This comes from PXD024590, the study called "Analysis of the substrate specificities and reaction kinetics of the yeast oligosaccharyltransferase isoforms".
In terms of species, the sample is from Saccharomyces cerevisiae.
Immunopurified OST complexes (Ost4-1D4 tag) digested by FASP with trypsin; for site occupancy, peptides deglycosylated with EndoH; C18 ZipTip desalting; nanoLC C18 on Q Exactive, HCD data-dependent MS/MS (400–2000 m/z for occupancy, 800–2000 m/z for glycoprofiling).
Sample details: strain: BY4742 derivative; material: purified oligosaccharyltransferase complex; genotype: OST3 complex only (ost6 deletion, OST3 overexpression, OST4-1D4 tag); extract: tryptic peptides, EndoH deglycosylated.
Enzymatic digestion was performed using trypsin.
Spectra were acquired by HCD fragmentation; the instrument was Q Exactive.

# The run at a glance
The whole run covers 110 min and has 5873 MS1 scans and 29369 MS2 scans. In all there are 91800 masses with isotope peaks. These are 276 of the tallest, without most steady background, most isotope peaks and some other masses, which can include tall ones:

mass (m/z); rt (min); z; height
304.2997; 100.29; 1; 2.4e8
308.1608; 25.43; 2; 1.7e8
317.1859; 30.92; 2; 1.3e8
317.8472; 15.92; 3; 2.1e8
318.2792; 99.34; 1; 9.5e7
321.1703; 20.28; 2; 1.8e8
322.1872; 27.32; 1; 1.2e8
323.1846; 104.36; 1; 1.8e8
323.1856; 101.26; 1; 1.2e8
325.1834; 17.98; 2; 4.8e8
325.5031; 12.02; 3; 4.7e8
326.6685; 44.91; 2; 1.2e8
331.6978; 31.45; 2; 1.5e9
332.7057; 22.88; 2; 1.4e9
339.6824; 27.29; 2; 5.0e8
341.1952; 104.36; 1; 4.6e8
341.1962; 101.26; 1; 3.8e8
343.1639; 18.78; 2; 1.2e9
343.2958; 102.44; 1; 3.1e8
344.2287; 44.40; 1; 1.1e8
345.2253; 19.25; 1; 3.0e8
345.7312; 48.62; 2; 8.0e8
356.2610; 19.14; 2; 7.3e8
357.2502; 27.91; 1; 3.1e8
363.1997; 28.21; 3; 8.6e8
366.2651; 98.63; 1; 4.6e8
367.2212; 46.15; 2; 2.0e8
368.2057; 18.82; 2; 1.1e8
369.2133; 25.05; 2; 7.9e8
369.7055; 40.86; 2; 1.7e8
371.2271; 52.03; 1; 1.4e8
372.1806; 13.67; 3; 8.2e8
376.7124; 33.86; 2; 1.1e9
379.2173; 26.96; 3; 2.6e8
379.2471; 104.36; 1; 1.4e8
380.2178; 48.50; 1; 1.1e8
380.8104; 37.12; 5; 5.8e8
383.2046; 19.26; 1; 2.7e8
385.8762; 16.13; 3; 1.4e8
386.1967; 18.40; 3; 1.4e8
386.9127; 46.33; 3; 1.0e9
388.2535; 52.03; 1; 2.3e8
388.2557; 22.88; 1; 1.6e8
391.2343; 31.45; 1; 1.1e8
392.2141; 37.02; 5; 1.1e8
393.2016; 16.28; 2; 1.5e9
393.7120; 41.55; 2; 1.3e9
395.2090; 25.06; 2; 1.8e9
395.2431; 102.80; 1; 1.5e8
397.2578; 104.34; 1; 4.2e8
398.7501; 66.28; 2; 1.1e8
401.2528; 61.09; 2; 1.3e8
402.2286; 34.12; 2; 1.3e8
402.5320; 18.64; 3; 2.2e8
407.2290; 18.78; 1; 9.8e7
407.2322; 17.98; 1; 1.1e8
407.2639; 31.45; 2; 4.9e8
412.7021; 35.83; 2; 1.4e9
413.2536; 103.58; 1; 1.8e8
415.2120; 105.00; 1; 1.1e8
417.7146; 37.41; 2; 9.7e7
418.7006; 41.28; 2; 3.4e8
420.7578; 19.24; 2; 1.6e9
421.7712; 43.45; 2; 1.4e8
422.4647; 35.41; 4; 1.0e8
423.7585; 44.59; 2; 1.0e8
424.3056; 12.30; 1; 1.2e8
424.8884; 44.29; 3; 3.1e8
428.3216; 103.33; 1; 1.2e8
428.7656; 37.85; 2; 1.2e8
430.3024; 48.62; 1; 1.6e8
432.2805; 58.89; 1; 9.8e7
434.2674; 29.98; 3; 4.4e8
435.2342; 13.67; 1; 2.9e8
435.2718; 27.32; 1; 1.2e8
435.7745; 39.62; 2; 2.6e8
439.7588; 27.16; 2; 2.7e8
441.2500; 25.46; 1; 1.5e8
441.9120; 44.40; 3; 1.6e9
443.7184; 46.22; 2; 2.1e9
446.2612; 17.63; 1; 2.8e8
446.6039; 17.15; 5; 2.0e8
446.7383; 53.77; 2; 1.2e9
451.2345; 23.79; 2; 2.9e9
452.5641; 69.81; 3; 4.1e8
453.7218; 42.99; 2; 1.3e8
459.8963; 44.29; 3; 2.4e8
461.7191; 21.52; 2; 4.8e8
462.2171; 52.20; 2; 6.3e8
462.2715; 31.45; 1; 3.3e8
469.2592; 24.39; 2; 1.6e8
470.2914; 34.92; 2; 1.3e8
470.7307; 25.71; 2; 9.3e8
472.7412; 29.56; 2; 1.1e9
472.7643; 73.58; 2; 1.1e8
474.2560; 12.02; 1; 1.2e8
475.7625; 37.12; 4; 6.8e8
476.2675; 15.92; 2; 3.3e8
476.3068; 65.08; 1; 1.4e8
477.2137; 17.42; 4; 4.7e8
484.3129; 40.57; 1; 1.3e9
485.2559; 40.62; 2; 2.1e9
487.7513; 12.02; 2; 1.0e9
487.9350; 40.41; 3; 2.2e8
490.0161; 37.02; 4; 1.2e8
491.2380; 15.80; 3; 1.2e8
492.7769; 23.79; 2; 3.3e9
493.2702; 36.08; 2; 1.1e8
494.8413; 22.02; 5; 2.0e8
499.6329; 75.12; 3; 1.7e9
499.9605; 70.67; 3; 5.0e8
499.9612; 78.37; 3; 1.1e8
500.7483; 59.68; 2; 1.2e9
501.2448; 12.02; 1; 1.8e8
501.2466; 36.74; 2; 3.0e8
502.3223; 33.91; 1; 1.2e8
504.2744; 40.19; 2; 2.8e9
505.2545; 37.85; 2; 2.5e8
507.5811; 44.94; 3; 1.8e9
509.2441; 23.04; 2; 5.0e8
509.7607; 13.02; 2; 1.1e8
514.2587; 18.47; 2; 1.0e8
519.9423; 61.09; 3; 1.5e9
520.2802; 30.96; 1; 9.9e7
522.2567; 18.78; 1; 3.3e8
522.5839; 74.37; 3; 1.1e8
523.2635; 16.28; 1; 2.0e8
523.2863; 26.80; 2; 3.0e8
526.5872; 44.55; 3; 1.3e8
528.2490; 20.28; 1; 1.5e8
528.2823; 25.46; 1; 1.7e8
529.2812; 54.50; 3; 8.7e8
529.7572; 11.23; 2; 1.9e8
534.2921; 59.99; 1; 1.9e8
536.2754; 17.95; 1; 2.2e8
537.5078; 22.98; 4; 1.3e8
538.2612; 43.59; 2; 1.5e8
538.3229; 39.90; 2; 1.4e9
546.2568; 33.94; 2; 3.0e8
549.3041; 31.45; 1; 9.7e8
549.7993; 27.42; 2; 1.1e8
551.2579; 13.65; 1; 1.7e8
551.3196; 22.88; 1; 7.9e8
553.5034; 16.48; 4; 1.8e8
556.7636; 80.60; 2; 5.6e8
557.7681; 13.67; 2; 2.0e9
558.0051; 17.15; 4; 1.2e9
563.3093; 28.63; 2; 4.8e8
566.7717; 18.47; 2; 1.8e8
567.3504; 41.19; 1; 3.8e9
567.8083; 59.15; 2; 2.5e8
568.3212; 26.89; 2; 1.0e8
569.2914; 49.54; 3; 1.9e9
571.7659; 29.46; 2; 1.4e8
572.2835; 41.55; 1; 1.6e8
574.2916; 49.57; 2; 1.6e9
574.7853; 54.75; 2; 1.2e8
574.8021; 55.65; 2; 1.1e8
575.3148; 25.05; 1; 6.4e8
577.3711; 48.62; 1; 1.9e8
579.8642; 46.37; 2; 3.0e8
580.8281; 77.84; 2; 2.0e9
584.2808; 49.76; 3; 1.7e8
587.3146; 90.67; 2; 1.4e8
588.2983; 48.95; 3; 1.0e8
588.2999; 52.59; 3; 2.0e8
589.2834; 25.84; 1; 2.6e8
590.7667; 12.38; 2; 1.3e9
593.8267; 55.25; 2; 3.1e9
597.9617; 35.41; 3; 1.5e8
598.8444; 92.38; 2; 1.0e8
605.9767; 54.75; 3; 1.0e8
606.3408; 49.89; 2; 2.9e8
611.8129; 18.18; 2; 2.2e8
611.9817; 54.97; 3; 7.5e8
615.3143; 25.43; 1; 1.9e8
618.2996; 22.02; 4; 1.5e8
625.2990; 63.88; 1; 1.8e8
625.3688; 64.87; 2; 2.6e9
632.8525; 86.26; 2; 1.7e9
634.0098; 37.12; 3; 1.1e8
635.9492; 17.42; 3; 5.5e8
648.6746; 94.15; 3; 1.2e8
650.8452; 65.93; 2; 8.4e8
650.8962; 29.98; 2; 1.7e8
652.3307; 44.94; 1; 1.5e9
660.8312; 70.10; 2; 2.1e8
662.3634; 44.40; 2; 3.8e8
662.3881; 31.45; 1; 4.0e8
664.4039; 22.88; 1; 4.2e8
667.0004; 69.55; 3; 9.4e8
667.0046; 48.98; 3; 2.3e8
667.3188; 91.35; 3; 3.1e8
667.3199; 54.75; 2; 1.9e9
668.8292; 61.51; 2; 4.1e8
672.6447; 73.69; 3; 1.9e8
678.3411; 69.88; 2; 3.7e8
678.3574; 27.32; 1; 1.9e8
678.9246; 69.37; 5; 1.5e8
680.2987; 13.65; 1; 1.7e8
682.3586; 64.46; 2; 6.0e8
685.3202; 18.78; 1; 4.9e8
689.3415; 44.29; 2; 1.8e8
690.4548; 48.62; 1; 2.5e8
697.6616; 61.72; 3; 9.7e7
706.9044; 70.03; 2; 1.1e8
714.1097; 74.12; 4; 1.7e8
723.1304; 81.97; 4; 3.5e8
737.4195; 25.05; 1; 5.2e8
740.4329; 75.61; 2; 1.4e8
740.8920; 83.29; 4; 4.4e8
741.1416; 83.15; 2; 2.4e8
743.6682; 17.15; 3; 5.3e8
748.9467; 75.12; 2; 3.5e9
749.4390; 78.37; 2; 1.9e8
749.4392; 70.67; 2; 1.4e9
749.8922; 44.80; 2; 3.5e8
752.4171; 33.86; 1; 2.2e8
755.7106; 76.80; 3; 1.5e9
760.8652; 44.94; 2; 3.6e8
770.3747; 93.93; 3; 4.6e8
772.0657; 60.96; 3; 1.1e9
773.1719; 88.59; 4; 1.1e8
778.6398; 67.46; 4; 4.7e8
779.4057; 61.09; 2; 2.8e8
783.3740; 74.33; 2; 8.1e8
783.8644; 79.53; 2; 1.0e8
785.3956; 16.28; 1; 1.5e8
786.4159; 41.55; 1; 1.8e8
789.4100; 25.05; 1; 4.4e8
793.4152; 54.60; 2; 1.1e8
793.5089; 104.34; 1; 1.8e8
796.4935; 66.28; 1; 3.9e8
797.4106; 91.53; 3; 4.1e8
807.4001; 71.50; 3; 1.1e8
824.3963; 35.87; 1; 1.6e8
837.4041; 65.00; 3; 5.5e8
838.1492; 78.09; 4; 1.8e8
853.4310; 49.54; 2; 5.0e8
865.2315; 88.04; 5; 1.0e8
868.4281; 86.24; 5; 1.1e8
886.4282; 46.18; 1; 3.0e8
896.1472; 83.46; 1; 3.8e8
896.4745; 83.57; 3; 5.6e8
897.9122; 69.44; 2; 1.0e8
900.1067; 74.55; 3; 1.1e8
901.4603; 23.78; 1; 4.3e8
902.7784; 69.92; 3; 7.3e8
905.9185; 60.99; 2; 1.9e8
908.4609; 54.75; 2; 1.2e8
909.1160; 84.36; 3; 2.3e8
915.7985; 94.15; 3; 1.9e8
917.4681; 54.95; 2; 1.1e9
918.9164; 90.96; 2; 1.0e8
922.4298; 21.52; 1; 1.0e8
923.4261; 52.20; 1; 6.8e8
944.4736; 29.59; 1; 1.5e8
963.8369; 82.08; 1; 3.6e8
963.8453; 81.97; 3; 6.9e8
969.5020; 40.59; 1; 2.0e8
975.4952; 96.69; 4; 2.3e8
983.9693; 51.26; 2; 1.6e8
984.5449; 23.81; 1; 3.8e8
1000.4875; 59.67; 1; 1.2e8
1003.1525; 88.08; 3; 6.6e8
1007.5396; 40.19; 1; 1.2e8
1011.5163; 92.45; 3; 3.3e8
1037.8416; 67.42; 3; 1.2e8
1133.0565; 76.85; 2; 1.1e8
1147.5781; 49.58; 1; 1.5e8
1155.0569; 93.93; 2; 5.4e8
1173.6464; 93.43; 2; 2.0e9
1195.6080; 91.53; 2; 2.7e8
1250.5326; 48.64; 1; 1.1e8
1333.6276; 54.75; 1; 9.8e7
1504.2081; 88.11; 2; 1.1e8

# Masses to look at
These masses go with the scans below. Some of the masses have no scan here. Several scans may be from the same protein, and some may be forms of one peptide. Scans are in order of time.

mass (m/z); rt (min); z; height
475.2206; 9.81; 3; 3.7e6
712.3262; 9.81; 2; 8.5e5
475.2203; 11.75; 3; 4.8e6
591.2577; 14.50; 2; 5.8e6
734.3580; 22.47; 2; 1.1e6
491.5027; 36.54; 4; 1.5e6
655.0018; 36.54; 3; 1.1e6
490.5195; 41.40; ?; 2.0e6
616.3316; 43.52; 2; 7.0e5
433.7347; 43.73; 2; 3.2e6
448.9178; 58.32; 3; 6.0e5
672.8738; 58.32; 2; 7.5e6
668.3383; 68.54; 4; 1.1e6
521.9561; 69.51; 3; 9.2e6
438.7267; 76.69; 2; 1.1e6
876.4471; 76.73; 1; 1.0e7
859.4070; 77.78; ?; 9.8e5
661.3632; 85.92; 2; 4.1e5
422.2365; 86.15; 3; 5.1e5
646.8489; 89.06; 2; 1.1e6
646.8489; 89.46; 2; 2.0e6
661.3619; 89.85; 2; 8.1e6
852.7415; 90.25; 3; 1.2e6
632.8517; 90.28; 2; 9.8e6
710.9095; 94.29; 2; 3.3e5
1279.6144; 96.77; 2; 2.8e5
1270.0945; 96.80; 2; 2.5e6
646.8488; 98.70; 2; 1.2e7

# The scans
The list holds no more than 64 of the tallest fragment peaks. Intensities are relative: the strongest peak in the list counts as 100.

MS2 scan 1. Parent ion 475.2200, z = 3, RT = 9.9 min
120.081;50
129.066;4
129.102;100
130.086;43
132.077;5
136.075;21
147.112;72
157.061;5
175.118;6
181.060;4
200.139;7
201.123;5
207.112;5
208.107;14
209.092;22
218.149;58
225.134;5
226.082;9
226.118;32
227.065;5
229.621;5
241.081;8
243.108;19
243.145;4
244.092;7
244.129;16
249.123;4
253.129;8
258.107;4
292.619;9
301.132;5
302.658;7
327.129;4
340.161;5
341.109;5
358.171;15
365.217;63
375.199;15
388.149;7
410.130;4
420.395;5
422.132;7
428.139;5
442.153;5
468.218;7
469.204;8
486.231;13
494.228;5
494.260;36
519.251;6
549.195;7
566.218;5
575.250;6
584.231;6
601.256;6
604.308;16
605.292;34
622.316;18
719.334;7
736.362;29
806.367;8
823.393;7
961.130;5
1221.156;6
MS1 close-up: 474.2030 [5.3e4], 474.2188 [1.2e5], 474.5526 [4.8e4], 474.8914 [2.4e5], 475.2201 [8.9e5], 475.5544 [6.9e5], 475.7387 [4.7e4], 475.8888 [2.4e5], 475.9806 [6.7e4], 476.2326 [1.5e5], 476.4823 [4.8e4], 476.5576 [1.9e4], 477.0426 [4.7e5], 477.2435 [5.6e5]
Fragment matches: 120.081: immonium F | 129.102: y1-H2O | 130.086: y1-NH3 | 147.112: y1 | 200.139: y2-H2O | 201.123: y2-NH3 | 218.149: y2 | 225.134: b2-H2O | 226.118: b2-NH3 | 243.108: internal NQ | 243.145: b2 | 244.092: internal N[Deamidated]Q | 244.129: internal KN[Deamidated] | 258.107: internal QE | 292.619: b5-NH3++ | 301.132: b5++ | 302.658: y5-H2O++ | 340.161: b3-H2O | 358.171: b3 | 365.217: y3 | 468.218: b4-H2O | 469.204: b4-NH3 | 486.231: b4 | 494.260: y4 | 584.231: b5-NH3 | 601.256: b5 | 604.308: y5-H2O | 605.292: y5-NH3 | 622.316: y5 | 719.334: y6-NH3 | 736.362: y6 | 806.367: y7-NH3 | 823.393: y7
ID: NKN[Deamidated]QDSNQEFAK (prob. 0.90) or N[Deamidated]KNQDSNQEFAK (prob. 0.05)
Positional isomers that this scan does not fully resolve.

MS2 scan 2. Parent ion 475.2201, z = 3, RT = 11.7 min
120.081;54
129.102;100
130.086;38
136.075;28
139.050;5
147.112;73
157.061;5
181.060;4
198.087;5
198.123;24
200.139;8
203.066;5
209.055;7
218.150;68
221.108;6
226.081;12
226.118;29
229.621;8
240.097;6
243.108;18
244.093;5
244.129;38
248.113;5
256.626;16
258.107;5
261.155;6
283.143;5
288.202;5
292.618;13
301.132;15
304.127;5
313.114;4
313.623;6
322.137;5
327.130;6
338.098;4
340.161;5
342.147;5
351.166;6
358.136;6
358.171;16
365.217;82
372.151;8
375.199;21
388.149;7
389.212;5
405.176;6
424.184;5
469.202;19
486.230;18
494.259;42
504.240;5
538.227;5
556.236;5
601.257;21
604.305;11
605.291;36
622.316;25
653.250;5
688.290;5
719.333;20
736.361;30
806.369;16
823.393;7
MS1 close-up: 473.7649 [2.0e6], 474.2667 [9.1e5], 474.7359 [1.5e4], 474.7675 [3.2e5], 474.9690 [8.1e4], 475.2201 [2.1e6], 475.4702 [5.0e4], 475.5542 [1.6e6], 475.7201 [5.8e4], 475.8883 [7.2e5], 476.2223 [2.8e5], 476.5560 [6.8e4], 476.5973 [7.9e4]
Fragment matches: 120.081: immonium F | 129.102: y1-H2O | 130.086: y1-NH3 | 147.112: y1 | 200.139: y2-H2O | 203.066: internal DS | 218.150: y2 | 226.118: b2-H2O | 240.097: internal QE-H2O | 243.108: internal NQ | 244.093: internal QD | 244.129: b2 | 258.107: internal QE | 292.618: b5-NH3++ | 301.132: b5++ | 340.161: b3-H2O | 358.136: internal NQD | 358.171: b3 | 365.217: y3 | 372.151: internal NQE | 405.176: internal QEF | 469.202: b4-NH3 | 486.230: b4 | 494.259: y4 | 601.257: b5 | 604.305: y5-H2O | 605.291: y5-NH3 | 622.316: y5 | 688.290: b6 | 719.333: y6-NH3 | 736.361: y6 | 806.369: y7-NH3 | 823.393: y7
ID: N[Deamidated]KNQDSNQEFAK (prob. 0.50) or NKN[Deamidated]QDSNQEFAK (prob. 0.50)
Positional isomers that this scan does not fully resolve.

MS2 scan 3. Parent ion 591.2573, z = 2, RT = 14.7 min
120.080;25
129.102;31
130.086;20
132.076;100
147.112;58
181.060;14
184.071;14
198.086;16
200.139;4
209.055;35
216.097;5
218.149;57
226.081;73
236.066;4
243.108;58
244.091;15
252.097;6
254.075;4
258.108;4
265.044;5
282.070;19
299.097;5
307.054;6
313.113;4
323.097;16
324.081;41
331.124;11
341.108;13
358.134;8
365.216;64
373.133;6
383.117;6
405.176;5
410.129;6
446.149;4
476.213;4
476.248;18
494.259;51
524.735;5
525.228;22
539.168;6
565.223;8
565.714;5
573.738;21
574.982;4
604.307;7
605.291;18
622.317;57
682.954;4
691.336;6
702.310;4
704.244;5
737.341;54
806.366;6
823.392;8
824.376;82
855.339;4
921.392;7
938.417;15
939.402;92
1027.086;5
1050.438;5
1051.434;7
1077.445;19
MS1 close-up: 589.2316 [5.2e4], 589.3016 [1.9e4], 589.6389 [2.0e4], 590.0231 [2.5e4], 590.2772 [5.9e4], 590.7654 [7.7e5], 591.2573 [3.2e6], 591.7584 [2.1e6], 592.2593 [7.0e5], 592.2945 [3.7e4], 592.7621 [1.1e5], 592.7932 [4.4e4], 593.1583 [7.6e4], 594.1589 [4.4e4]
Relative to scan 1, this peptide measures about 242.14 Da lighter. Shared peaks include that scan's y1, y2, y3, y4 and y5.
Fragment matches: 120.080: immonium F | 129.102: y1-H2O | 130.086: y1-NH3 | 147.112: y1 | 200.139: y2-H2O | 216.097: internal QD-CO | 218.149: y2 | 226.081: b2-NH3 | 243.108: b2 | 244.091: internal QD | 258.108: internal QE | 313.113: internal QDS-H2O | 331.124: internal QDS | 341.108: b3-NH3 | 358.134: b3 | 365.216: y3 | 373.133: internal N[Deamidated]QE | 405.176: internal QEF | 446.149: internal QDSN[Deamidated] | 476.213: internal QEFA | 476.248: y4-H2O | 494.259: y4 | 525.228: y9-H2O++ | 604.307: y5-H2O | 605.291: y5-NH3 | 622.317: y5 | 737.341: y6 | 806.366: y7-H2O | 824.376: y7 | 921.392: y8-H2O | 939.402: y8 | 1050.438: y9-NH3
ID: NQDSN[Deamidated]QEFAK (prob. 0.99)

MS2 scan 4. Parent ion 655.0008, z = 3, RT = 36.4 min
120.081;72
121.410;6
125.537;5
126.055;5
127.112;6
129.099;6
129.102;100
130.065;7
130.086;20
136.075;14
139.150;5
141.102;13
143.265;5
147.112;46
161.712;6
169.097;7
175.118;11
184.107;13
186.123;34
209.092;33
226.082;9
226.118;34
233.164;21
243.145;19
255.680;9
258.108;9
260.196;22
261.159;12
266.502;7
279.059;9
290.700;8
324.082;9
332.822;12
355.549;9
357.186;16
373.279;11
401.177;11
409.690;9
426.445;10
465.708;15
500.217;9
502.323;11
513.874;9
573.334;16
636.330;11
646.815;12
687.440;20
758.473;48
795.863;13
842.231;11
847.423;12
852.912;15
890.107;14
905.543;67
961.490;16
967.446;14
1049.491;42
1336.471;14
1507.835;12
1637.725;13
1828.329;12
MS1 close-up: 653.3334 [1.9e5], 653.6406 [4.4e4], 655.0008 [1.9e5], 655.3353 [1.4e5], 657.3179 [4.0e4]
Fragment matches: 120.081: immonium F | 129.102: y1-H2O | 130.086: y1-NH3 | 147.112: y1 | 226.118: b2-NH3 | 243.145: b2 | 260.196: y2 | 357.186: b3 | 373.279: y3 | 401.177: b7++ | 502.323: y4 | 687.440: y5 | 758.473: y6 | 795.863: b13++ | 905.543: y7
ID: NKNQDSNQEFAK[Carbamidomethyl]ELLK (prob. 0.75)

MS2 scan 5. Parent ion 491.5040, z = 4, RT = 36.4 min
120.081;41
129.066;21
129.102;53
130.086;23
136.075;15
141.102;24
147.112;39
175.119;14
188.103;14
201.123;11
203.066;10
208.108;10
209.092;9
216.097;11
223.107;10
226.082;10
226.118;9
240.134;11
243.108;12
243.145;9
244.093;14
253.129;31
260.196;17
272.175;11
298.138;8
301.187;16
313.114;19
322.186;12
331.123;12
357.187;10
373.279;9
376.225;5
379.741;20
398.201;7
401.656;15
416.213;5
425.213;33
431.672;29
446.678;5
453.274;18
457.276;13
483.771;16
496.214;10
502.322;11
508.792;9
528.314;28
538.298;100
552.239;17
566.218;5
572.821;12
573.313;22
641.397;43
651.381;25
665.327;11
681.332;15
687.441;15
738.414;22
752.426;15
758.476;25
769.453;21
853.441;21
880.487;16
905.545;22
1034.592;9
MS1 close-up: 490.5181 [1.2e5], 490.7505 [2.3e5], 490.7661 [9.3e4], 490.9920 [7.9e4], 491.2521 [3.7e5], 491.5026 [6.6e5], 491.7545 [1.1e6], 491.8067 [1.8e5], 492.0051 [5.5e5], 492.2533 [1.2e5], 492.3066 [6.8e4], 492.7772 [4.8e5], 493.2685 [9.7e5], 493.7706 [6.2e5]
Fragment matches: 120.081: immonium F | 129.102: y1-H2O | 130.086: y1-NH3 | 147.112: y1 | 226.118: b2-NH3 | 243.145: b2 | 260.196: y2 | 313.114: internal QDS-H2O | 331.123: internal QDS | 357.187: b3 | 373.279: y3 | 379.741: y6++ | 453.274: y7++ | 502.322: y4 | 508.792: y8-H2O++ | 572.821: y9-H2O++ | 573.313: y9-NH3++ | 687.441: y5 | 758.476: y6 | 905.545: y7 | 1034.592: y8
ID: NKNQDSNQEFAK[Carbamidomethyl]ELLK (prob. 0.75)

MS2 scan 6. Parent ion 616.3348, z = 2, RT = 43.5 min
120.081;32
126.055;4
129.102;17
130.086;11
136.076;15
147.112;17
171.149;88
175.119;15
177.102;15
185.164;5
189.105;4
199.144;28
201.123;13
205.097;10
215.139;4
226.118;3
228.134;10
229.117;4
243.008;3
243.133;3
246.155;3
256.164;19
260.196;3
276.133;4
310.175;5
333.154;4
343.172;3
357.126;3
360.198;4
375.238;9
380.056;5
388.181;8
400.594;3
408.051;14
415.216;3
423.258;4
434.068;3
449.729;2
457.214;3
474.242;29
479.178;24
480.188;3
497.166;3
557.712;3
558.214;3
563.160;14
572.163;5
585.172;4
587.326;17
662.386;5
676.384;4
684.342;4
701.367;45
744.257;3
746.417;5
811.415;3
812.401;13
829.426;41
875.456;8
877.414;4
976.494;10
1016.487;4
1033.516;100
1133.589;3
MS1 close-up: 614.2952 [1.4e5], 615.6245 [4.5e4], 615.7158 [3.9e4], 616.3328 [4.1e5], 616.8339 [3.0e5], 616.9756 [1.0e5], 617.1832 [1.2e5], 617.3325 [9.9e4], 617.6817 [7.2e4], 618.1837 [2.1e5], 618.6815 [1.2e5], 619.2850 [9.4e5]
Fragment matches: 120.081: immonium F | 171.149: a2 | 175.119: y1 | 177.102: internal GF-CO | 199.144: b2 | 205.097: internal GF | 228.134: internal NL | 246.155: y2 | 256.164: b3 | 276.133: internal FQ | 333.154: internal GFQ | 343.172: y3-NH3 | 360.198: y3 | 415.216: y7++ | 457.214: y4-NH3 | 474.242: y4 | 587.326: y5 | 684.342: y6-NH3 | 701.367: y6 | 812.401: y7-NH3 | 829.426: y7 | 976.494: y8 | 1016.487: y9-NH3 | 1033.516: y9
ID: VVGFQNLNNAR (prob. 0.90)

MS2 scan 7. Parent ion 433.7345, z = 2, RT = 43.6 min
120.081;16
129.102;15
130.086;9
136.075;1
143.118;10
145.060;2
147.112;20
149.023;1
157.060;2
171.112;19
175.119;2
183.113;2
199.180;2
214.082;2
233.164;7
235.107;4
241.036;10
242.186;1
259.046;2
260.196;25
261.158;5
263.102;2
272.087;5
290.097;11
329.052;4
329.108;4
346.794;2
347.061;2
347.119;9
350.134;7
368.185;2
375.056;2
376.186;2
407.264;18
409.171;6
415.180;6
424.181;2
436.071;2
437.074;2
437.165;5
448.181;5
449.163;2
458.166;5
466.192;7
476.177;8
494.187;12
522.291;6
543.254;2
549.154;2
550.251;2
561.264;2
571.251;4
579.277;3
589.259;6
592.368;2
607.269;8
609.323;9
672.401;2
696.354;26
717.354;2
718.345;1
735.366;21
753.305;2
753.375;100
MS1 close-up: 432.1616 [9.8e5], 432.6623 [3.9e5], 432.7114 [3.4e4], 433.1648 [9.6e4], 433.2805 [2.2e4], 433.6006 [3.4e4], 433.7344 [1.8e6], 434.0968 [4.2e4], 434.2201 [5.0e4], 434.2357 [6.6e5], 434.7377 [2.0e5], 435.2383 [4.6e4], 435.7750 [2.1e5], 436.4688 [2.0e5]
Fragment matches: 120.081: immonium F | 129.102: y1-H2O | 130.086: y1-NH3 | 143.118: a2 | 145.060: internal GS | 147.112: y1 | 171.112: b2 | 233.164: internal FL-CO | 235.107: internal DF-CO | 242.186: y2-H2O | 260.196: y2 | 261.158: internal FL | 263.102: internal DF | 272.087: internal SSD-H2O | 290.097: internal SSD | 347.119: internal GSSD | 350.134: internal SDF | 368.185: y7-H2O++ | 376.186: internal DFL | 407.264: y3 | 437.165: internal SSDF | 522.291: y4 | 579.277: a6 | 589.259: b6-H2O | 607.269: b6 | 609.323: y5 | 696.354: y6 | 735.366: y7-H2O | 753.375: y7
ID: IGSSDFLK (prob. 0.99)

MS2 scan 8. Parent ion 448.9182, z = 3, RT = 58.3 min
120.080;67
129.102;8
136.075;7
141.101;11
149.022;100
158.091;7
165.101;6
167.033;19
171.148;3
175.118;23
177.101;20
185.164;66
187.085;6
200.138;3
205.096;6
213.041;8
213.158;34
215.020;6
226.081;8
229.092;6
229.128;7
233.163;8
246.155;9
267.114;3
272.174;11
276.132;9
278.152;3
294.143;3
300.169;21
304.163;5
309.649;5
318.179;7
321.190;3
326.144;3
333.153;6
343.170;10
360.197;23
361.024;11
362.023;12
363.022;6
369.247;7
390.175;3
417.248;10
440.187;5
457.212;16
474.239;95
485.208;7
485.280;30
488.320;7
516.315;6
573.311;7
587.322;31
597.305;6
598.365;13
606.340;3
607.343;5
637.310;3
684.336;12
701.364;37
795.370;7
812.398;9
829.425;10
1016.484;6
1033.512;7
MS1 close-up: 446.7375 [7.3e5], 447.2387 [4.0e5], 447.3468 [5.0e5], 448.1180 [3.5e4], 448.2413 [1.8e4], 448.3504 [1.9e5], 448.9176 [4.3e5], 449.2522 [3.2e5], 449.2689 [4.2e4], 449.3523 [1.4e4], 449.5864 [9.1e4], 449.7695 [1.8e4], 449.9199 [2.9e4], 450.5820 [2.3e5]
Against scan 6, the neutral mass is about 113.08 Da heavier. Recurring here: that scan's y1, y2, y3, y4, y5, y6, y7 and y9. Shifted by that mass: scan 6's b3 to 369.247 (b4 here).
Fragment matches: 120.080: immonium F | 158.091: y1-NH3 | 175.118: y1 | 177.101: internal GF-CO | 185.164: a2 | 205.096: internal GF | 213.158: b2 | 229.092: internal NN | 229.128: y2-NH3 | 246.155: y2 | 276.132: internal FQ | 304.163: internal VGF | 333.153: internal GFQ | 343.170: y3-NH3 | 360.197: y3 | 369.247: b4 | 390.175: internal FQN | 457.212: y4-NH3 | 474.239: y4 | 488.320: a5 | 516.315: b5 | 587.322: y5 | 684.336: y6-NH3 | 701.364: y6 | 812.398: y7-NH3 | 829.425: y7 | 1016.484: y9-NH3 | 1033.512: y9
ID: LVVGFQNLNNAR (prob. 0.99)

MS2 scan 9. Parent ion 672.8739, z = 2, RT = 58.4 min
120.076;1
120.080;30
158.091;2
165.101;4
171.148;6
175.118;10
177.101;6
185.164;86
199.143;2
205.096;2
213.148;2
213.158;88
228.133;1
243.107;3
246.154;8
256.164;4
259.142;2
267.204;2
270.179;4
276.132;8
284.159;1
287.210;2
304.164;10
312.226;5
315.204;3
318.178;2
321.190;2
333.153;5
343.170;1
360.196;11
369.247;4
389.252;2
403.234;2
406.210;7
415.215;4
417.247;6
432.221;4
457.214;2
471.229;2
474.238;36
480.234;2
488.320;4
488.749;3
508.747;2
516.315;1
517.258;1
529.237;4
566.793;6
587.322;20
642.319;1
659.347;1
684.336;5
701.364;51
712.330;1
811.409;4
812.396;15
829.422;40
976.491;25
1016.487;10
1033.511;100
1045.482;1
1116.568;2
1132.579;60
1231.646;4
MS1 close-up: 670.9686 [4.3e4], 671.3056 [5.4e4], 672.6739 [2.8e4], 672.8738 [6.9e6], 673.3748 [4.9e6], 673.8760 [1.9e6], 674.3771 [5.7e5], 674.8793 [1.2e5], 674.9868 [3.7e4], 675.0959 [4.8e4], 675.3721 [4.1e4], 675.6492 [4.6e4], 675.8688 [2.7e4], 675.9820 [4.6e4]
The same neutral mass as scan 8, in a different charge state and at about the same time. The peaks in common include that scan's y1, y2, y3, y4, y5, y6, y7 and y9.
Fragment matches: 120.080: immonium F | 158.091: y1-NH3 | 171.148: internal VV-CO | 175.118: y1 | 177.101: internal GF-CO | 185.164: a2 | 199.143: internal VV | 205.096: internal GF | 213.158: b2 | 228.133: internal NL | 243.107: internal QN | 246.154: y2 | 256.164: internal VVG | 276.132: internal FQ | 304.164: internal VGF | 312.226: b3 | 333.153: internal GFQ | 343.170: y3-NH3 | 360.196: y3 | 369.247: b4 | 403.234: internal VVGF | 415.215: y7++ | 432.221: internal VGFQ | 457.214: y4-NH3 | 474.238: y4 | 480.234: y8-NH3++ | 488.320: a5 | 488.749: y8++ | 508.747: y9-NH3++ | 516.315: b5 | 517.258: y9++ | 566.793: y10++ | 587.322: y5 | 684.336: y6-NH3 | 701.364: y6 | 812.396: y7-NH3 | 829.422: y7 | 976.491: y8 | 1016.487: y9-NH3 | 1033.511: y9 | 1132.579: y10 | 1231.646: y11
ID: LVVGFQNLNNAR (prob. 0.99)

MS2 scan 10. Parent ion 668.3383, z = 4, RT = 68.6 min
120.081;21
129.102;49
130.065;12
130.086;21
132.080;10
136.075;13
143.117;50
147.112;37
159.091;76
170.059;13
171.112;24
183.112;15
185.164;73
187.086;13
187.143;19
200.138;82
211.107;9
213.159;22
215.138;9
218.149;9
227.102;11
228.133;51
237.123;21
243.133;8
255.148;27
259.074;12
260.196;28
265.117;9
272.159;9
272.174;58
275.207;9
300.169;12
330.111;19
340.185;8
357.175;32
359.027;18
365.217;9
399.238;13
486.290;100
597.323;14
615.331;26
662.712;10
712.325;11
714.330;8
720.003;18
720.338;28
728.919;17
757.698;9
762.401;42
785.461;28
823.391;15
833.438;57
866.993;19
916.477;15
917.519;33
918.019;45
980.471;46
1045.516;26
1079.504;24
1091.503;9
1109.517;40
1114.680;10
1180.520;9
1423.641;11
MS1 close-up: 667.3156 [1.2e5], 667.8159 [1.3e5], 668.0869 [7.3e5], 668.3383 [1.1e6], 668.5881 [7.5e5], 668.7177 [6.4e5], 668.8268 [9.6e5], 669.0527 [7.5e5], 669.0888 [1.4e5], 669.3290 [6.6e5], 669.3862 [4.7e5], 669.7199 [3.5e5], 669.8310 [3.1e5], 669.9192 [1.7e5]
Fragment matches: 120.081: immonium F | 129.102: y1-H2O | 130.086: y1-NH3 | 147.112: y1 | 159.091: immonium W | 183.112: y3++ | 185.164: a2 | 200.138: y2-H2O | 213.159: b2 | 218.149: y2 | 365.217: y3 | 399.238: b3 | 615.331: b11-NH3++ | 712.325: y12++ | 720.003: y19+++ | 720.338: y19+++ isotope | 757.698: y20+++ | 823.391: y7 | 1079.504: y19++ | 1180.520: y10 | 1423.641: y12
ID: LVWIGSSDFLKN[Deamidated]KNQDSNQEFAK selected as M+1 (prob. 0.80) or LVWIGSSDFLKNKN[Deamidated]QDSNQEFAK selected as M+1 (prob. 0.10)

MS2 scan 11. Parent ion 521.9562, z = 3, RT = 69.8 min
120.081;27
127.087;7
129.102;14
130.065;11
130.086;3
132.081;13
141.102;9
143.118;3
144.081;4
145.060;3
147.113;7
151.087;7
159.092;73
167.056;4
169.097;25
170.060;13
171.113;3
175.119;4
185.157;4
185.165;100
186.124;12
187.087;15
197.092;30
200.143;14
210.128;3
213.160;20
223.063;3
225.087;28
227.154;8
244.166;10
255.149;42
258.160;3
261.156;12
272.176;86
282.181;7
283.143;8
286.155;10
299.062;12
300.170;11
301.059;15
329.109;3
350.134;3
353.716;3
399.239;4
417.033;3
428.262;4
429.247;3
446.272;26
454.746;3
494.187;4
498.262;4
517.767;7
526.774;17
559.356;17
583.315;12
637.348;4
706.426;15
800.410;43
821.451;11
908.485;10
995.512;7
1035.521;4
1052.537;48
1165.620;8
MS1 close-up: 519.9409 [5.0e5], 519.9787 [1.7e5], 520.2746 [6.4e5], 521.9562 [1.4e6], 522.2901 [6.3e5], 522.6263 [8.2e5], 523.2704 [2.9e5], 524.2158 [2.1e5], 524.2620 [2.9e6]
Fragment matches: 120.081: immonium F | 129.102: y1-H2O | 130.086: y1-NH3 | 143.118: internal IG-CO | 145.060: internal GS | 147.113: y1 | 159.092: immonium W | 171.113: internal IG | 185.165: a2 | 213.160: b2 | 258.160: internal VW-CO | 261.156: y2 | 272.176: internal WI-CO | 286.155: internal VW | 300.170: internal WI | 350.134: internal SDF | 353.716: y5++ | 399.239: b3 | 428.262: y3-H2O | 429.247: y3-NH3 | 446.272: y3 | 454.746: y7++ | 498.262: y8++ | 517.767: y9-H2O++ | 526.774: y9++ | 559.356: y4 | 583.315: y10++ | 706.426: y5 | 821.451: y6 | 908.485: y7 | 995.512: y8 | 1052.537: y9 | 1165.620: y10
ID: LVWIGSSDFLK[Carbamidomethyl]NK (prob. 0.90)

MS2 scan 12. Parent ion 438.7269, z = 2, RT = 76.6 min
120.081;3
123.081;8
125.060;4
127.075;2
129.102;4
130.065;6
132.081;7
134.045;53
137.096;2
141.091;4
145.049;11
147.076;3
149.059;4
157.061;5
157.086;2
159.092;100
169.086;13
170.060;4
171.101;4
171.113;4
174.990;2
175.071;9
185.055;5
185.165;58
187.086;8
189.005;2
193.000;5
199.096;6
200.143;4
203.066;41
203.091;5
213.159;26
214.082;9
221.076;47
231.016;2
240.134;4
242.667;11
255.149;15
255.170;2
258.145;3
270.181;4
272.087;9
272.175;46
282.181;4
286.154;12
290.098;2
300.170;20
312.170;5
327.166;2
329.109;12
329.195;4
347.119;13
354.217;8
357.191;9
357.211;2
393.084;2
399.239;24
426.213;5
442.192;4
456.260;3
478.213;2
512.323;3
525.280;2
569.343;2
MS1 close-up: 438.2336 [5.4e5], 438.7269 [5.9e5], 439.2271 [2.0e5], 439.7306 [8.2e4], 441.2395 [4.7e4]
Relative to scan 11, the neutral mass is about 687.41 Da lighter. Shared peaks include scan 11's b2 and b3. Shifted by that mass: that scan's y6 to 134.045 (y1 here), y7 to 221.076 (y2 here), y10 to 478.213 (y5 here).
Fragment matches: 134.045: y1 | 147.076: internal SS-CO | 157.061: internal SS-H2O | 159.092: immonium W | 171.113: internal IG | 175.071: internal SS | 185.165: a2 | 203.066: y2-H2O | 213.159: b2 | 221.076: y2 | 240.134: internal IGS-H2O | 258.145: internal IGS | 272.175: internal WI-CO | 286.154: internal VW | 290.098: y3-H2O | 300.170: internal WI | 347.119: y4-H2O | 357.191: internal WIG | 399.239: b3 | 456.260: internal VWIG | 478.213: y5 | 512.323: b4 | 569.343: b5
ID: LVWIGSSD (prob. 0.98)

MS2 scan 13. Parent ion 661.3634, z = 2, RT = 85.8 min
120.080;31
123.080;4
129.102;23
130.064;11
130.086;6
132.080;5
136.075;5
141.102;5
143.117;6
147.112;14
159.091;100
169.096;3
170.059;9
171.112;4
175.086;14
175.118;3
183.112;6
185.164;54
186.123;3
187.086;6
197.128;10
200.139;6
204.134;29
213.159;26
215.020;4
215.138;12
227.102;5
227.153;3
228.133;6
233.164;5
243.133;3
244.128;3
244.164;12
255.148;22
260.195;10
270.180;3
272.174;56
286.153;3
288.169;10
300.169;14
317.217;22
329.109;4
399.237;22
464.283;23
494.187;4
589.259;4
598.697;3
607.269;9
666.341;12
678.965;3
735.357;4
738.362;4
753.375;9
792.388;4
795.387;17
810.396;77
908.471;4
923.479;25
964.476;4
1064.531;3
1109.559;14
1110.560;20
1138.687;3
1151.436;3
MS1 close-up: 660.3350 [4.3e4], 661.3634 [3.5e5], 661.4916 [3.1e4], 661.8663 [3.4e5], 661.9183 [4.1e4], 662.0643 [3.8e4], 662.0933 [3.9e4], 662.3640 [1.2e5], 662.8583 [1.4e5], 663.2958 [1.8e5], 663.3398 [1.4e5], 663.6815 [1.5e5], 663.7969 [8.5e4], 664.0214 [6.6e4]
Fragment matches: 120.080: immonium F | 143.117: internal IG-CO | 159.091: immonium W | 171.112: internal IG | 185.164: a2 | 186.123: y1-H2O | 204.134: y1 | 213.159: b2 | 272.174: internal WI-CO | 286.153: internal VW | 300.169: internal WI | 317.217: y2 | 399.237: b3 | 464.283: y3 | 666.341: y5 | 735.357: y6-H2O | 753.375: y6 | 792.388: y7-H2O | 810.396: y7 | 923.479: y8 | 1109.559: y9
ID: LVWIGSSDFLK[Carbamidomethyl] (prob. 0.20) or LVWIGSSD[Carbamidomethyl]FLK (prob. 0.15)
Positional isomers that this scan does not fully resolve.

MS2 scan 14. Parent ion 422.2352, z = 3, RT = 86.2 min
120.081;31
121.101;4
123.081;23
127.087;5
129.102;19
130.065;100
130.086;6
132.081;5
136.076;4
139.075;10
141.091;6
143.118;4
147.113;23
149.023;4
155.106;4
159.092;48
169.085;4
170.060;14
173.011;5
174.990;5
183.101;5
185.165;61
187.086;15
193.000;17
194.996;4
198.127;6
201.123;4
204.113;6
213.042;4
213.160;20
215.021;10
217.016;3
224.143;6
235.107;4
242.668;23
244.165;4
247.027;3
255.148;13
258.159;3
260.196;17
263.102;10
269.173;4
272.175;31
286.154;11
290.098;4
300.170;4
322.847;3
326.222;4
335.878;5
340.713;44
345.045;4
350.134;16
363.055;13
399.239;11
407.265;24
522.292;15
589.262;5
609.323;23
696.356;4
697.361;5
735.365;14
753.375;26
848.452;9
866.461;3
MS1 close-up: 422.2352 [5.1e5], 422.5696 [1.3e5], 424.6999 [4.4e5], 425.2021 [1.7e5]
Against scan 11, this peptide measures about 299.16 Da lighter. The peaks in common include scan 11's b2, b3 and y1. Shifted by that mass: scan 11's y4 to 260.196 (y2 here), y5 to 407.265 (y3 here), y6 to 522.292 (y4 here), y7 to 609.323 (y5 here), y8 to 696.356 (y6 here).
Fragment matches: 120.081: immonium F | 129.102: y1-H2O | 130.086: y1-NH3 | 147.113: y1 | 159.092: immonium W | 185.165: a2 | 213.160: b2 | 260.196: y2 | 290.098: internal SSD | 350.134: internal SDF | 399.239: b3 | 407.265: y3 | 522.292: y4 | 609.323: y5 | 696.356: y6 | 735.365: y7-H2O | 753.375: y7 | 848.452: y8-H2O | 866.461: y8
ID: LVWIGSSDFLK (prob. 0.99)

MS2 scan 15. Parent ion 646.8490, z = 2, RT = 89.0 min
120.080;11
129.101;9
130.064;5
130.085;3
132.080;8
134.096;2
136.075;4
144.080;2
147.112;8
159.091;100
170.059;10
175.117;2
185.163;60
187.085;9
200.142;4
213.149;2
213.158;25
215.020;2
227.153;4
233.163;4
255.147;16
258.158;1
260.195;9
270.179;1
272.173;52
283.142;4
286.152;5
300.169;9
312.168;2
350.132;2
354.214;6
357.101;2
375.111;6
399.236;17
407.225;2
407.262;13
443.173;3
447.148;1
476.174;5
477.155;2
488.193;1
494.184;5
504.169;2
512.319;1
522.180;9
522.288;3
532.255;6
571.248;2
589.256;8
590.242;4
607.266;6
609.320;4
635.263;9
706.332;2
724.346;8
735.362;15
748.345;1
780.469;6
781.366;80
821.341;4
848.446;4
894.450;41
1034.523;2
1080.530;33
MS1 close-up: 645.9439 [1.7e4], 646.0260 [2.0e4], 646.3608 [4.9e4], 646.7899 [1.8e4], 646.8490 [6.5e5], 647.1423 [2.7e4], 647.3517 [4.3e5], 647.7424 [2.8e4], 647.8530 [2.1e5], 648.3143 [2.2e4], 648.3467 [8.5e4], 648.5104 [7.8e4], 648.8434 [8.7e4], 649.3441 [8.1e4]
Relative to scan 14, the neutral mass is about 28.00 Da heavier. Shared peaks include scan 14's b2, b3, y1, y2, y3, y4 and y5. Moved by the same mass: that scan's y6 to 724.346, y7 to 781.366, y8 to 894.450.
Fragment matches: 120.080: immonium F | 129.101: y1-H2O | 130.085: y1-NH3 | 147.112: y1 | 159.091: immonium W | 185.163: a2 | 213.158: b2 | 258.158: internal VW-CO | 260.195: y2 | 272.173: internal WI-CO | 286.152: internal VW | 300.169: internal WI | 350.132: internal SDF | 375.111: internal GS[Formyl]SD | 399.236: b3 | 407.262: y3 | 512.319: b4 | 522.288: y4 | 532.255: y9-NH3++ | 609.320: y5 | 706.332: y6-H2O | 724.346: y6 | 781.366: y7 | 894.450: y8 | 1080.530: y9
ID: LVWIGS[Formyl]SDFLK (prob. 0.85)

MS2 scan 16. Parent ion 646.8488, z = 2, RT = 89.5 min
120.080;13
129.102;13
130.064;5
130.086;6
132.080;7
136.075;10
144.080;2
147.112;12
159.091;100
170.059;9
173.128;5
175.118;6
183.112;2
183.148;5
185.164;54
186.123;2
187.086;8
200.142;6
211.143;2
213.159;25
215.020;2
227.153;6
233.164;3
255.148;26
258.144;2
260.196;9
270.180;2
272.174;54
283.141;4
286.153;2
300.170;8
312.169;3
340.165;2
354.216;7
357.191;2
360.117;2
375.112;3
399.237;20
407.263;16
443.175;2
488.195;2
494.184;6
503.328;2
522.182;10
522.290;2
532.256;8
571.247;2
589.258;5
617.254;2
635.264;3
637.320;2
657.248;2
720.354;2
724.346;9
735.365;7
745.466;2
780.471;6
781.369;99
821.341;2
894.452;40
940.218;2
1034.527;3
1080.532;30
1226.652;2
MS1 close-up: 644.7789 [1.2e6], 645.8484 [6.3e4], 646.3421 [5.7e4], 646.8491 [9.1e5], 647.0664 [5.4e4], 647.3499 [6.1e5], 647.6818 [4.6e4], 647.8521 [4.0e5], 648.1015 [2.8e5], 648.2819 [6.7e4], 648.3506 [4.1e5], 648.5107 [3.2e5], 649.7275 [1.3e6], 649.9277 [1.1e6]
Same precursor as scan 15. A modification may sit on another residue here, which would move the fragments between the two sites. The peaks in common include scan 15's y1, y2, y3, y4, y6, y7, y8 and y9.
Fragment matches: 120.080: immonium F | 129.102: y1-H2O | 130.086: y1-NH3 | 147.112: y1 | 159.091: immonium W | 185.164: a2 | 213.159: b2 | 258.144: internal IGS | 260.196: y2 | 272.174: internal WI-CO | 286.153: internal VW | 300.170: internal WI | 357.191: internal WIG | 375.112: internal GSS[Formyl]D | 399.237: b3 | 407.263: y3 | 522.290: y4 | 532.256: y9-NH3++ | 637.320: y5 | 724.346: y6 | 781.369: y7 | 894.452: y8 | 1080.532: y9
ID: LVWIGSS[Formyl]DFLK (prob. 0.80) or LVWIGS[Formyl]SDFLK (prob. 0.10)
Positional isomers that this scan does not fully resolve.

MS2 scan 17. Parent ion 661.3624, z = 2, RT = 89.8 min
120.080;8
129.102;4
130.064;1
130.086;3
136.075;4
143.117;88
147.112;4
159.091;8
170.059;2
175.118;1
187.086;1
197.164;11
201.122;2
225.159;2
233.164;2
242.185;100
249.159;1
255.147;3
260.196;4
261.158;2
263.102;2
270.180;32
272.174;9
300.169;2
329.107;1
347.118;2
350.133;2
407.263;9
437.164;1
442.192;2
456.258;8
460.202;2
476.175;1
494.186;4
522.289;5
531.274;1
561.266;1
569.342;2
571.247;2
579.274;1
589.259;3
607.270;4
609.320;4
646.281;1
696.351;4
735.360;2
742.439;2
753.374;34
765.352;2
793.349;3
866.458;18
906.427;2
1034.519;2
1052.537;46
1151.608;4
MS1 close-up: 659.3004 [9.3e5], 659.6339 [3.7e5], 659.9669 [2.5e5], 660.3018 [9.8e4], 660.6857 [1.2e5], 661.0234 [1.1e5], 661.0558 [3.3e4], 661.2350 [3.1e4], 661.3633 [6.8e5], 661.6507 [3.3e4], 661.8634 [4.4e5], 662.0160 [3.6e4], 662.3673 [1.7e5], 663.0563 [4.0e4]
Compared with scan 14, the neutral mass is about 57.03 Da heavier. Shared peaks include that scan's y1, y2, y3, y4, y5, y6, y7 and y8. Shifted by that mass: scan 14's b2 to 270.180, b3 to 456.258.
Fragment matches: 120.080: immonium F | 129.102: y1-H2O | 130.086: y1-NH3 | 143.117: a1 | 147.112: y1 | 159.091: immonium W | 233.164: internal FL-CO | 242.185: a2 | 260.196: y2 | 261.158: internal FL | 263.102: internal DF | 270.180: b2 | 272.174: internal WI-CO | 300.169: internal WI | 347.118: internal GSSD | 350.133: internal SDF | 407.263: y3 | 437.164: internal SSDF | 456.258: b3 | 522.289: y4 | 569.342: b4 | 609.320: y5 | 696.351: y6 | 735.360: y7-H2O | 753.374: y7 | 866.458: y8 | 1034.519: y9-H2O | 1052.537: y9 | 1151.608: y10
ID: [Carbamidomethyl]-LVWIGSSDFLK (prob. 0.85)

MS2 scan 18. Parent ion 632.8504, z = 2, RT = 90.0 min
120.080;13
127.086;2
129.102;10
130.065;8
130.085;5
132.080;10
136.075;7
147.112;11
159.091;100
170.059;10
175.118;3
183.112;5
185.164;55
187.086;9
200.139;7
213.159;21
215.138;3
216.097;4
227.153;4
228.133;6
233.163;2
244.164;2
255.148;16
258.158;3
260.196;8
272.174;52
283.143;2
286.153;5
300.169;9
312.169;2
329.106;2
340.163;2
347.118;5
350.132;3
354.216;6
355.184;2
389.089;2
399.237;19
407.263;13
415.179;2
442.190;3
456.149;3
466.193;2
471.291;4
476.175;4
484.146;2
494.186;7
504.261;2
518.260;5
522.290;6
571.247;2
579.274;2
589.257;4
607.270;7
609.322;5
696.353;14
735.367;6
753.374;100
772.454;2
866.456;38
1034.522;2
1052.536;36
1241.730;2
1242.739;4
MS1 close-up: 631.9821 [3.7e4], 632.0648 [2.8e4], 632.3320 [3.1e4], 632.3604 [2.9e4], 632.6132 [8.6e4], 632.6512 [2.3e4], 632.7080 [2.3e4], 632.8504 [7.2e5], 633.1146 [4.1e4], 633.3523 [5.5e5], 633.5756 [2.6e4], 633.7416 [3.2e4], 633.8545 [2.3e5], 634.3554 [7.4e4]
The same neutral mass as scan 14, at another charge, but 4 min later. Shared peaks include scan 14's y1, y2, y3, y4, y5, y6, y7 and y8.
Fragment matches: 120.080: immonium F | 129.102: y1-H2O | 130.085: y1-NH3 | 147.112: y1 | 159.091: immonium W | 185.164: a2 | 213.159: b2 | 258.158: internal VW-CO | 260.196: y2 | 272.174: internal WI-CO | 286.153: internal VW | 300.169: internal WI | 340.163: y6-NH3++ | 347.118: internal GSSD | 350.132: internal SDF | 399.237: b3 | 407.263: y3 | 518.260: y9-NH3++ | 522.290: y4 | 609.322: y5 | 696.353: y6 | 735.367: y7-H2O | 753.374: y7 | 866.456: y8 | 1034.522: y9-H2O | 1052.536: y9
ID: LVWIGSSDFLK (prob. 0.99)

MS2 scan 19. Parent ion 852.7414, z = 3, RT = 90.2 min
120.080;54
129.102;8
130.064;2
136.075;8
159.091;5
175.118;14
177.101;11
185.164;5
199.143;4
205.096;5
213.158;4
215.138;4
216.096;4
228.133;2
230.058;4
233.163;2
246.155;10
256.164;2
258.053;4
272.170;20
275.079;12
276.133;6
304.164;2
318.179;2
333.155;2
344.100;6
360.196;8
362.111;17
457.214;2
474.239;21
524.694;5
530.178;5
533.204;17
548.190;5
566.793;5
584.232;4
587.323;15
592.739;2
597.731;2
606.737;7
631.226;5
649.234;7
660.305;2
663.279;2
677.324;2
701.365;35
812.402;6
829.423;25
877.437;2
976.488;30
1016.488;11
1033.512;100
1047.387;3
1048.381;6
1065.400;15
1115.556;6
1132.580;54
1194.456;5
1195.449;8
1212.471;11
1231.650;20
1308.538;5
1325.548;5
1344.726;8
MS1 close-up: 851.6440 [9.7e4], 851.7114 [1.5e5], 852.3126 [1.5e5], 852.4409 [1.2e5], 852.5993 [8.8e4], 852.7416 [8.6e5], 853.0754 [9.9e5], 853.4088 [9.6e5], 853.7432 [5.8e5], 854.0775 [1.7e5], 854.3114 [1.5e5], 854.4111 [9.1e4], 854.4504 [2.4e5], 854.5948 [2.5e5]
Compared with scan 9, the neutral mass is about 1211.47 Da heavier. Recurring here: that scan's y5, y6, y7, y8, y9, y10, y10++ and y11.
Fragment matches: 120.080: immonium F | 159.091: immonium W | 175.118: y1 | 177.101: internal GF-CO | 185.164: internal LV-CO | 199.143: internal VV | 205.096: internal GF | 213.158: internal LV | 216.096: internal SQ | 228.133: internal NL | 246.155: y2 | 256.164: internal VVG | 258.053: b2-NH3 | 275.079: b2 | 276.133: internal FQ | 304.164: internal VGF | 318.179: internal GFL | 333.155: internal QGF | 344.100: b3-H2O | 360.196: y3 | 362.111: b3 | 457.214: y4-NH3 | 474.239: y4 | 530.178: b4-H2O | 548.190: b4 | 566.793: y10++ | 587.323: y5 | 631.226: b5-H2O | 649.234: b5 | 701.365: y6 | 812.402: y7-NH3 | 829.423: y7 | 976.488: y8 | 1016.488: y9-NH3 | 1033.512: y9 | 1047.387: b10-H2O | 1048.381: b10-NH3 | 1065.400: b10 | 1115.556: y10-NH3 | 1132.580: y10 | 1194.456: b11-H2O | 1195.449: b11-NH3 | 1212.471: b11 | 1231.650: y11 | 1325.548: b12 | 1344.726: y12
ID: C[Carbamidomethyl]NSWTSGSQGFLVVGFQNLNNAR (prob. 0.99)

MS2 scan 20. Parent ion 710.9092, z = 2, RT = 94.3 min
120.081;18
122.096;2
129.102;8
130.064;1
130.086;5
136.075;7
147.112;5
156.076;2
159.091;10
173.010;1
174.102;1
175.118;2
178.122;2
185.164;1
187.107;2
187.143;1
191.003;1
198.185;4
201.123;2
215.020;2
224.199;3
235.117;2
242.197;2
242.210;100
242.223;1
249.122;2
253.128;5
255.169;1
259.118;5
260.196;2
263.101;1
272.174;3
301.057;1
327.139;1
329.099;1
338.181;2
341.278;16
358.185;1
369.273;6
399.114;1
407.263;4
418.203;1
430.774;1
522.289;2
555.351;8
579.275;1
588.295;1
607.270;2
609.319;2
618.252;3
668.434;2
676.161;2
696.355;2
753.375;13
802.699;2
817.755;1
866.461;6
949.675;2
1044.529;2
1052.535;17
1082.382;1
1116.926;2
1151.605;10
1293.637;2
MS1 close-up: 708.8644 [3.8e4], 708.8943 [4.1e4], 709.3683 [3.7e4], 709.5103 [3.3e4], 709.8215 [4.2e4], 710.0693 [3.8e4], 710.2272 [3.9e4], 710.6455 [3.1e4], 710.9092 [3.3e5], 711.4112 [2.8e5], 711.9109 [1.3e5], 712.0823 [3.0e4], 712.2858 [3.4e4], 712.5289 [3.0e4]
Relative to scan 17, this peptide measures about 99.09 Da heavier. Recurring here: scan 17's y3, y4, y5, y6, y7, y8, y9 and y10.
Fragment matches: 120.081: immonium F | 129.102: y1-H2O | 130.086: y1-NH3 | 147.112: y1 | 159.091: immonium W | 242.197: a2 | 260.196: y2 | 407.263: y3 | 522.289: y4 | 609.319: y5 | 696.355: y6 | 753.375: y7 | 866.461: y8 | 1052.535: y9 | 1151.605: y10
ID: RLVWIGSSDFLK (prob. 0.90)

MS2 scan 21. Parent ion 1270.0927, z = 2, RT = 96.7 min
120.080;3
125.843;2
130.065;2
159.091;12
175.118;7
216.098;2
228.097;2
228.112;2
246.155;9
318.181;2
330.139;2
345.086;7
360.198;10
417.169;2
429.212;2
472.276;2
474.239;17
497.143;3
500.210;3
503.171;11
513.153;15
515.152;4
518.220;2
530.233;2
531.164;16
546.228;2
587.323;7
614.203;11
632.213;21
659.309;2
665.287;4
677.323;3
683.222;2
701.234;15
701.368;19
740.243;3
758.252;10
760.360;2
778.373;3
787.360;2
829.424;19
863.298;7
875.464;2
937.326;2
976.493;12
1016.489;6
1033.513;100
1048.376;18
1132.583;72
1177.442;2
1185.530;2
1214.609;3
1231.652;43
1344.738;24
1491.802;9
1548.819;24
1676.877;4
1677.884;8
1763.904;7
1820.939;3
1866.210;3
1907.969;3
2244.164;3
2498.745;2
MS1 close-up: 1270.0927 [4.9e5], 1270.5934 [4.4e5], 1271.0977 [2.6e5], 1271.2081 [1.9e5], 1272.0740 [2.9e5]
Against scan 19, this peptide measures about 17.03 Da lighter. Shared peaks include scan 19's y5, y6, y7, y8, y9, y10, y11 and y12. Shifted by that mass: that scan's b3 to 345.086, b4 to 531.164, b5 to 632.213, b10 to 1048.376.
Fragment matches: 120.080: immonium F | 159.091: immonium W | 175.118: y1 | 216.098: internal SQ | 246.155: y2 | 318.181: internal GFL | 330.139: internal GSQG | 345.086: b3 | 360.198: y3 | 474.239: y4 | 503.171: a4 | 513.153: b4-H2O | 531.164: b4 | 587.323: y5 | 614.203: b5-H2O | 632.213: b5 | 701.234: b6-H2O | 701.368: y6 | 758.252: b7-H2O | 829.424: y7 | 863.298: b8 | 976.493: y8 | 1016.489: y9-NH3 | 1033.513: y9 | 1048.376: b10 | 1132.583: y10 | 1177.442: b11-H2O | 1231.652: y11 | 1344.738: y12 | 1491.802: y13 | 1548.819: y14 | 1676.877: y15 | 1677.884: y15 isotope | 1763.904: y16 | 1820.939: y17 | 1907.969: y18
ID: C[Carbamidomethyl]N[Ammonia-loss]SWTSGSQGFLVVGFQNLNNAR (prob. 0.75)

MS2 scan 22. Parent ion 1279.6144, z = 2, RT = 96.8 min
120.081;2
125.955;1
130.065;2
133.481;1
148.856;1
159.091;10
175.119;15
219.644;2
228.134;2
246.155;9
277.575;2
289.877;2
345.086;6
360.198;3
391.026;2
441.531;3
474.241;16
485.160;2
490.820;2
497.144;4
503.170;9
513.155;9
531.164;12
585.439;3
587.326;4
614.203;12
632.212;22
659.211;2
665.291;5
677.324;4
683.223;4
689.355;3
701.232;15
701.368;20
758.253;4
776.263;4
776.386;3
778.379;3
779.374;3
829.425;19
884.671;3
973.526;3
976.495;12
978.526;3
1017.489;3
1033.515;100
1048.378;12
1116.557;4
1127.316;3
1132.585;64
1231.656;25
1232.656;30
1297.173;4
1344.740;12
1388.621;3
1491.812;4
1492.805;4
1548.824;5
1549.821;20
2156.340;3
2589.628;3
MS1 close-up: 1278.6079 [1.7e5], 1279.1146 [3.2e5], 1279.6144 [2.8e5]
Fragment matches: 120.081: immonium F | 159.091: immonium W | 175.119: y1 | 228.134: internal NL | 246.155: y2 | 345.086: b3-NH3 | 360.198: y3 | 474.241: y4 | 531.164: b4-NH3 | 587.326: y5 | 632.212: b5-NH3 | 701.368: y6 | 776.263: b7-NH3 | 829.425: y7 | 976.495: y8 | 1033.515: y9 | 1048.378: b10-NH3 | 1132.585: y10 | 1231.656: y11 | 1232.656: y11 isotope | 1344.740: y12 | 1491.812: y13 | 1492.805: y13 isotope | 1548.824: y14 | 1549.821: y14 isotope
ID: C[Carbamidomethyl]NSWTSGSQGFLVVGFQNLNNAR selected as M+2 (prob. 0.80) or C[Carbamidomethyl]N[Deamidated]SWTSGSQGFLVVGFQNLNNAR selected as M+1 (prob. 0.20)
The 1 Da shift has two readings: isotope or deamidation.

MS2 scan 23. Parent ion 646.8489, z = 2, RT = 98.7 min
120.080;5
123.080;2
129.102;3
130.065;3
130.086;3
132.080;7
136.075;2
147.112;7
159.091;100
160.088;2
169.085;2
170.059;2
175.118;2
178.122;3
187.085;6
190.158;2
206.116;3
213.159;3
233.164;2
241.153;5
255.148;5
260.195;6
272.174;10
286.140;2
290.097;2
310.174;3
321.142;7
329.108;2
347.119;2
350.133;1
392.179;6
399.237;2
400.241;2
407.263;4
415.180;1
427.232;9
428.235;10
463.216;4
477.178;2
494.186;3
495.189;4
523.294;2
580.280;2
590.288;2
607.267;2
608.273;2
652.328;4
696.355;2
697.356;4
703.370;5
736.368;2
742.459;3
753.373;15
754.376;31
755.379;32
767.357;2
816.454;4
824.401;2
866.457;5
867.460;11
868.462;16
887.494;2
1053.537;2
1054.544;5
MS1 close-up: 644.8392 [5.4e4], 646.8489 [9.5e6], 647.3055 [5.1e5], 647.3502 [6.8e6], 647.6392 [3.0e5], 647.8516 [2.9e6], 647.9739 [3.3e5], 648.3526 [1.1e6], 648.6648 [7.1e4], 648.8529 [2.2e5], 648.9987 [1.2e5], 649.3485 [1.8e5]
Same precursor as scan 15, but 10 min later. A modification may sit on another residue here, which would move the fragments between the two sites. Shared peaks include scan 15's y1, y2 and y3.
Fragment matches: 120.080: immonium F | 129.102: y1-H2O | 130.086: y1-NH3 | 147.112: y1 | 159.091: immonium W | 213.159: a2 | 241.153: b2 | 260.195: y2 | 290.097: internal SSD | 347.119: internal GSSD | 350.133: internal SDF | 399.237: a3 | 407.263: y3 | 427.232: b3 | 463.216: internal SDFL | 696.355: y6 | 753.373: y7 | 866.457: y8
ID: [Formyl]-LVWIGSSDFLK (prob. 0.90)

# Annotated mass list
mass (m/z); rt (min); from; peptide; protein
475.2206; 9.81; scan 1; NKN[Deamidated]QDSNQEFAK (site uncertain); WBP1
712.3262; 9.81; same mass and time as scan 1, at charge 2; NKN[Deamidated]QDSNQEFAK (site uncertain); WBP1
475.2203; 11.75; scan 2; N[Deamidated]KNQDSNQEFAK (site uncertain); WBP1
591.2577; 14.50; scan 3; NQDSN[Deamidated]QEFAK; WBP1
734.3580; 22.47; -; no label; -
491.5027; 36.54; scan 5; NKNQDSNQEFAK[Carbamidomethyl]ELLK (uncertain); WBP1, if the peptide is right
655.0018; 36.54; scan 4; NKNQDSNQEFAK[Carbamidomethyl]ELLK (uncertain); WBP1, if the peptide is right
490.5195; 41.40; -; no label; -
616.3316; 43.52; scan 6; VVGFQNLNNAR; WBP1
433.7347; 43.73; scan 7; IGSSDFLK; WBP1
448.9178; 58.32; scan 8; LVVGFQNLNNAR; WBP1
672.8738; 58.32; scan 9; LVVGFQNLNNAR; WBP1
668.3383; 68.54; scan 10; LVWIGSSDFLKN[Deamidated]KNQDSNQEFAK selected as M+1 (uncertain); WBP1
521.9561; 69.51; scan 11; LVWIGSSDFLK[Carbamidomethyl]NK; WBP1
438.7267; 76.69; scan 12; LVWIGSSD; WBP1
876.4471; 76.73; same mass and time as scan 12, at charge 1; LVWIGSSD; WBP1
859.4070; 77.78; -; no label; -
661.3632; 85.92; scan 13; LVWIGSSDFLK[Carbamidomethyl] (only a guess); WBP1, if the peptide is right
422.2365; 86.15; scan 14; LVWIGSSDFLK; WBP1
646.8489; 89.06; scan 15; LVWIGS[Formyl]SDFLK; WBP1
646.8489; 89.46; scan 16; LVWIGSS[Formyl]DFLK (site uncertain); WBP1
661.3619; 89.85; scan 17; [Carbamidomethyl]-LVWIGSSDFLK; WBP1
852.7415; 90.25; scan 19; C[Carbamidomethyl]NSWTSGSQGFLVVGFQNLNNAR; WBP1
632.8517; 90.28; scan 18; LVWIGSSDFLK; WBP1
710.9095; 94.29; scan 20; RLVWIGSSDFLK; WBP1
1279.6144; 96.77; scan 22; C[Carbamidomethyl]NSWTSGSQGFLVVGFQNLNNAR selected as M+2 (uncertain); WBP1
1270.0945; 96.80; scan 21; C[Carbamidomethyl]N[Ammonia-loss]SWTSGSQGFLVVGFQNLNNAR (uncertain); WBP1, if the peptide is right
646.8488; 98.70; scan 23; [Formyl]-LVWIGSSDFLK; WBP1

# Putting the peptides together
- Scans 1, 2, 3, 6, 7, 8, 9, 10, 11, 12, 14, 15, 16, 17, 18, 19, 20, 22 and 23: 11 peptides of Dolichyl-diphosphooligosaccharide--protein glycosyltransferase subunit WBP1 (WBP1, P33767). These scans cover residues 206-251 of its 430 residues. Scans 4, 5, 13 and 21 may belong here too.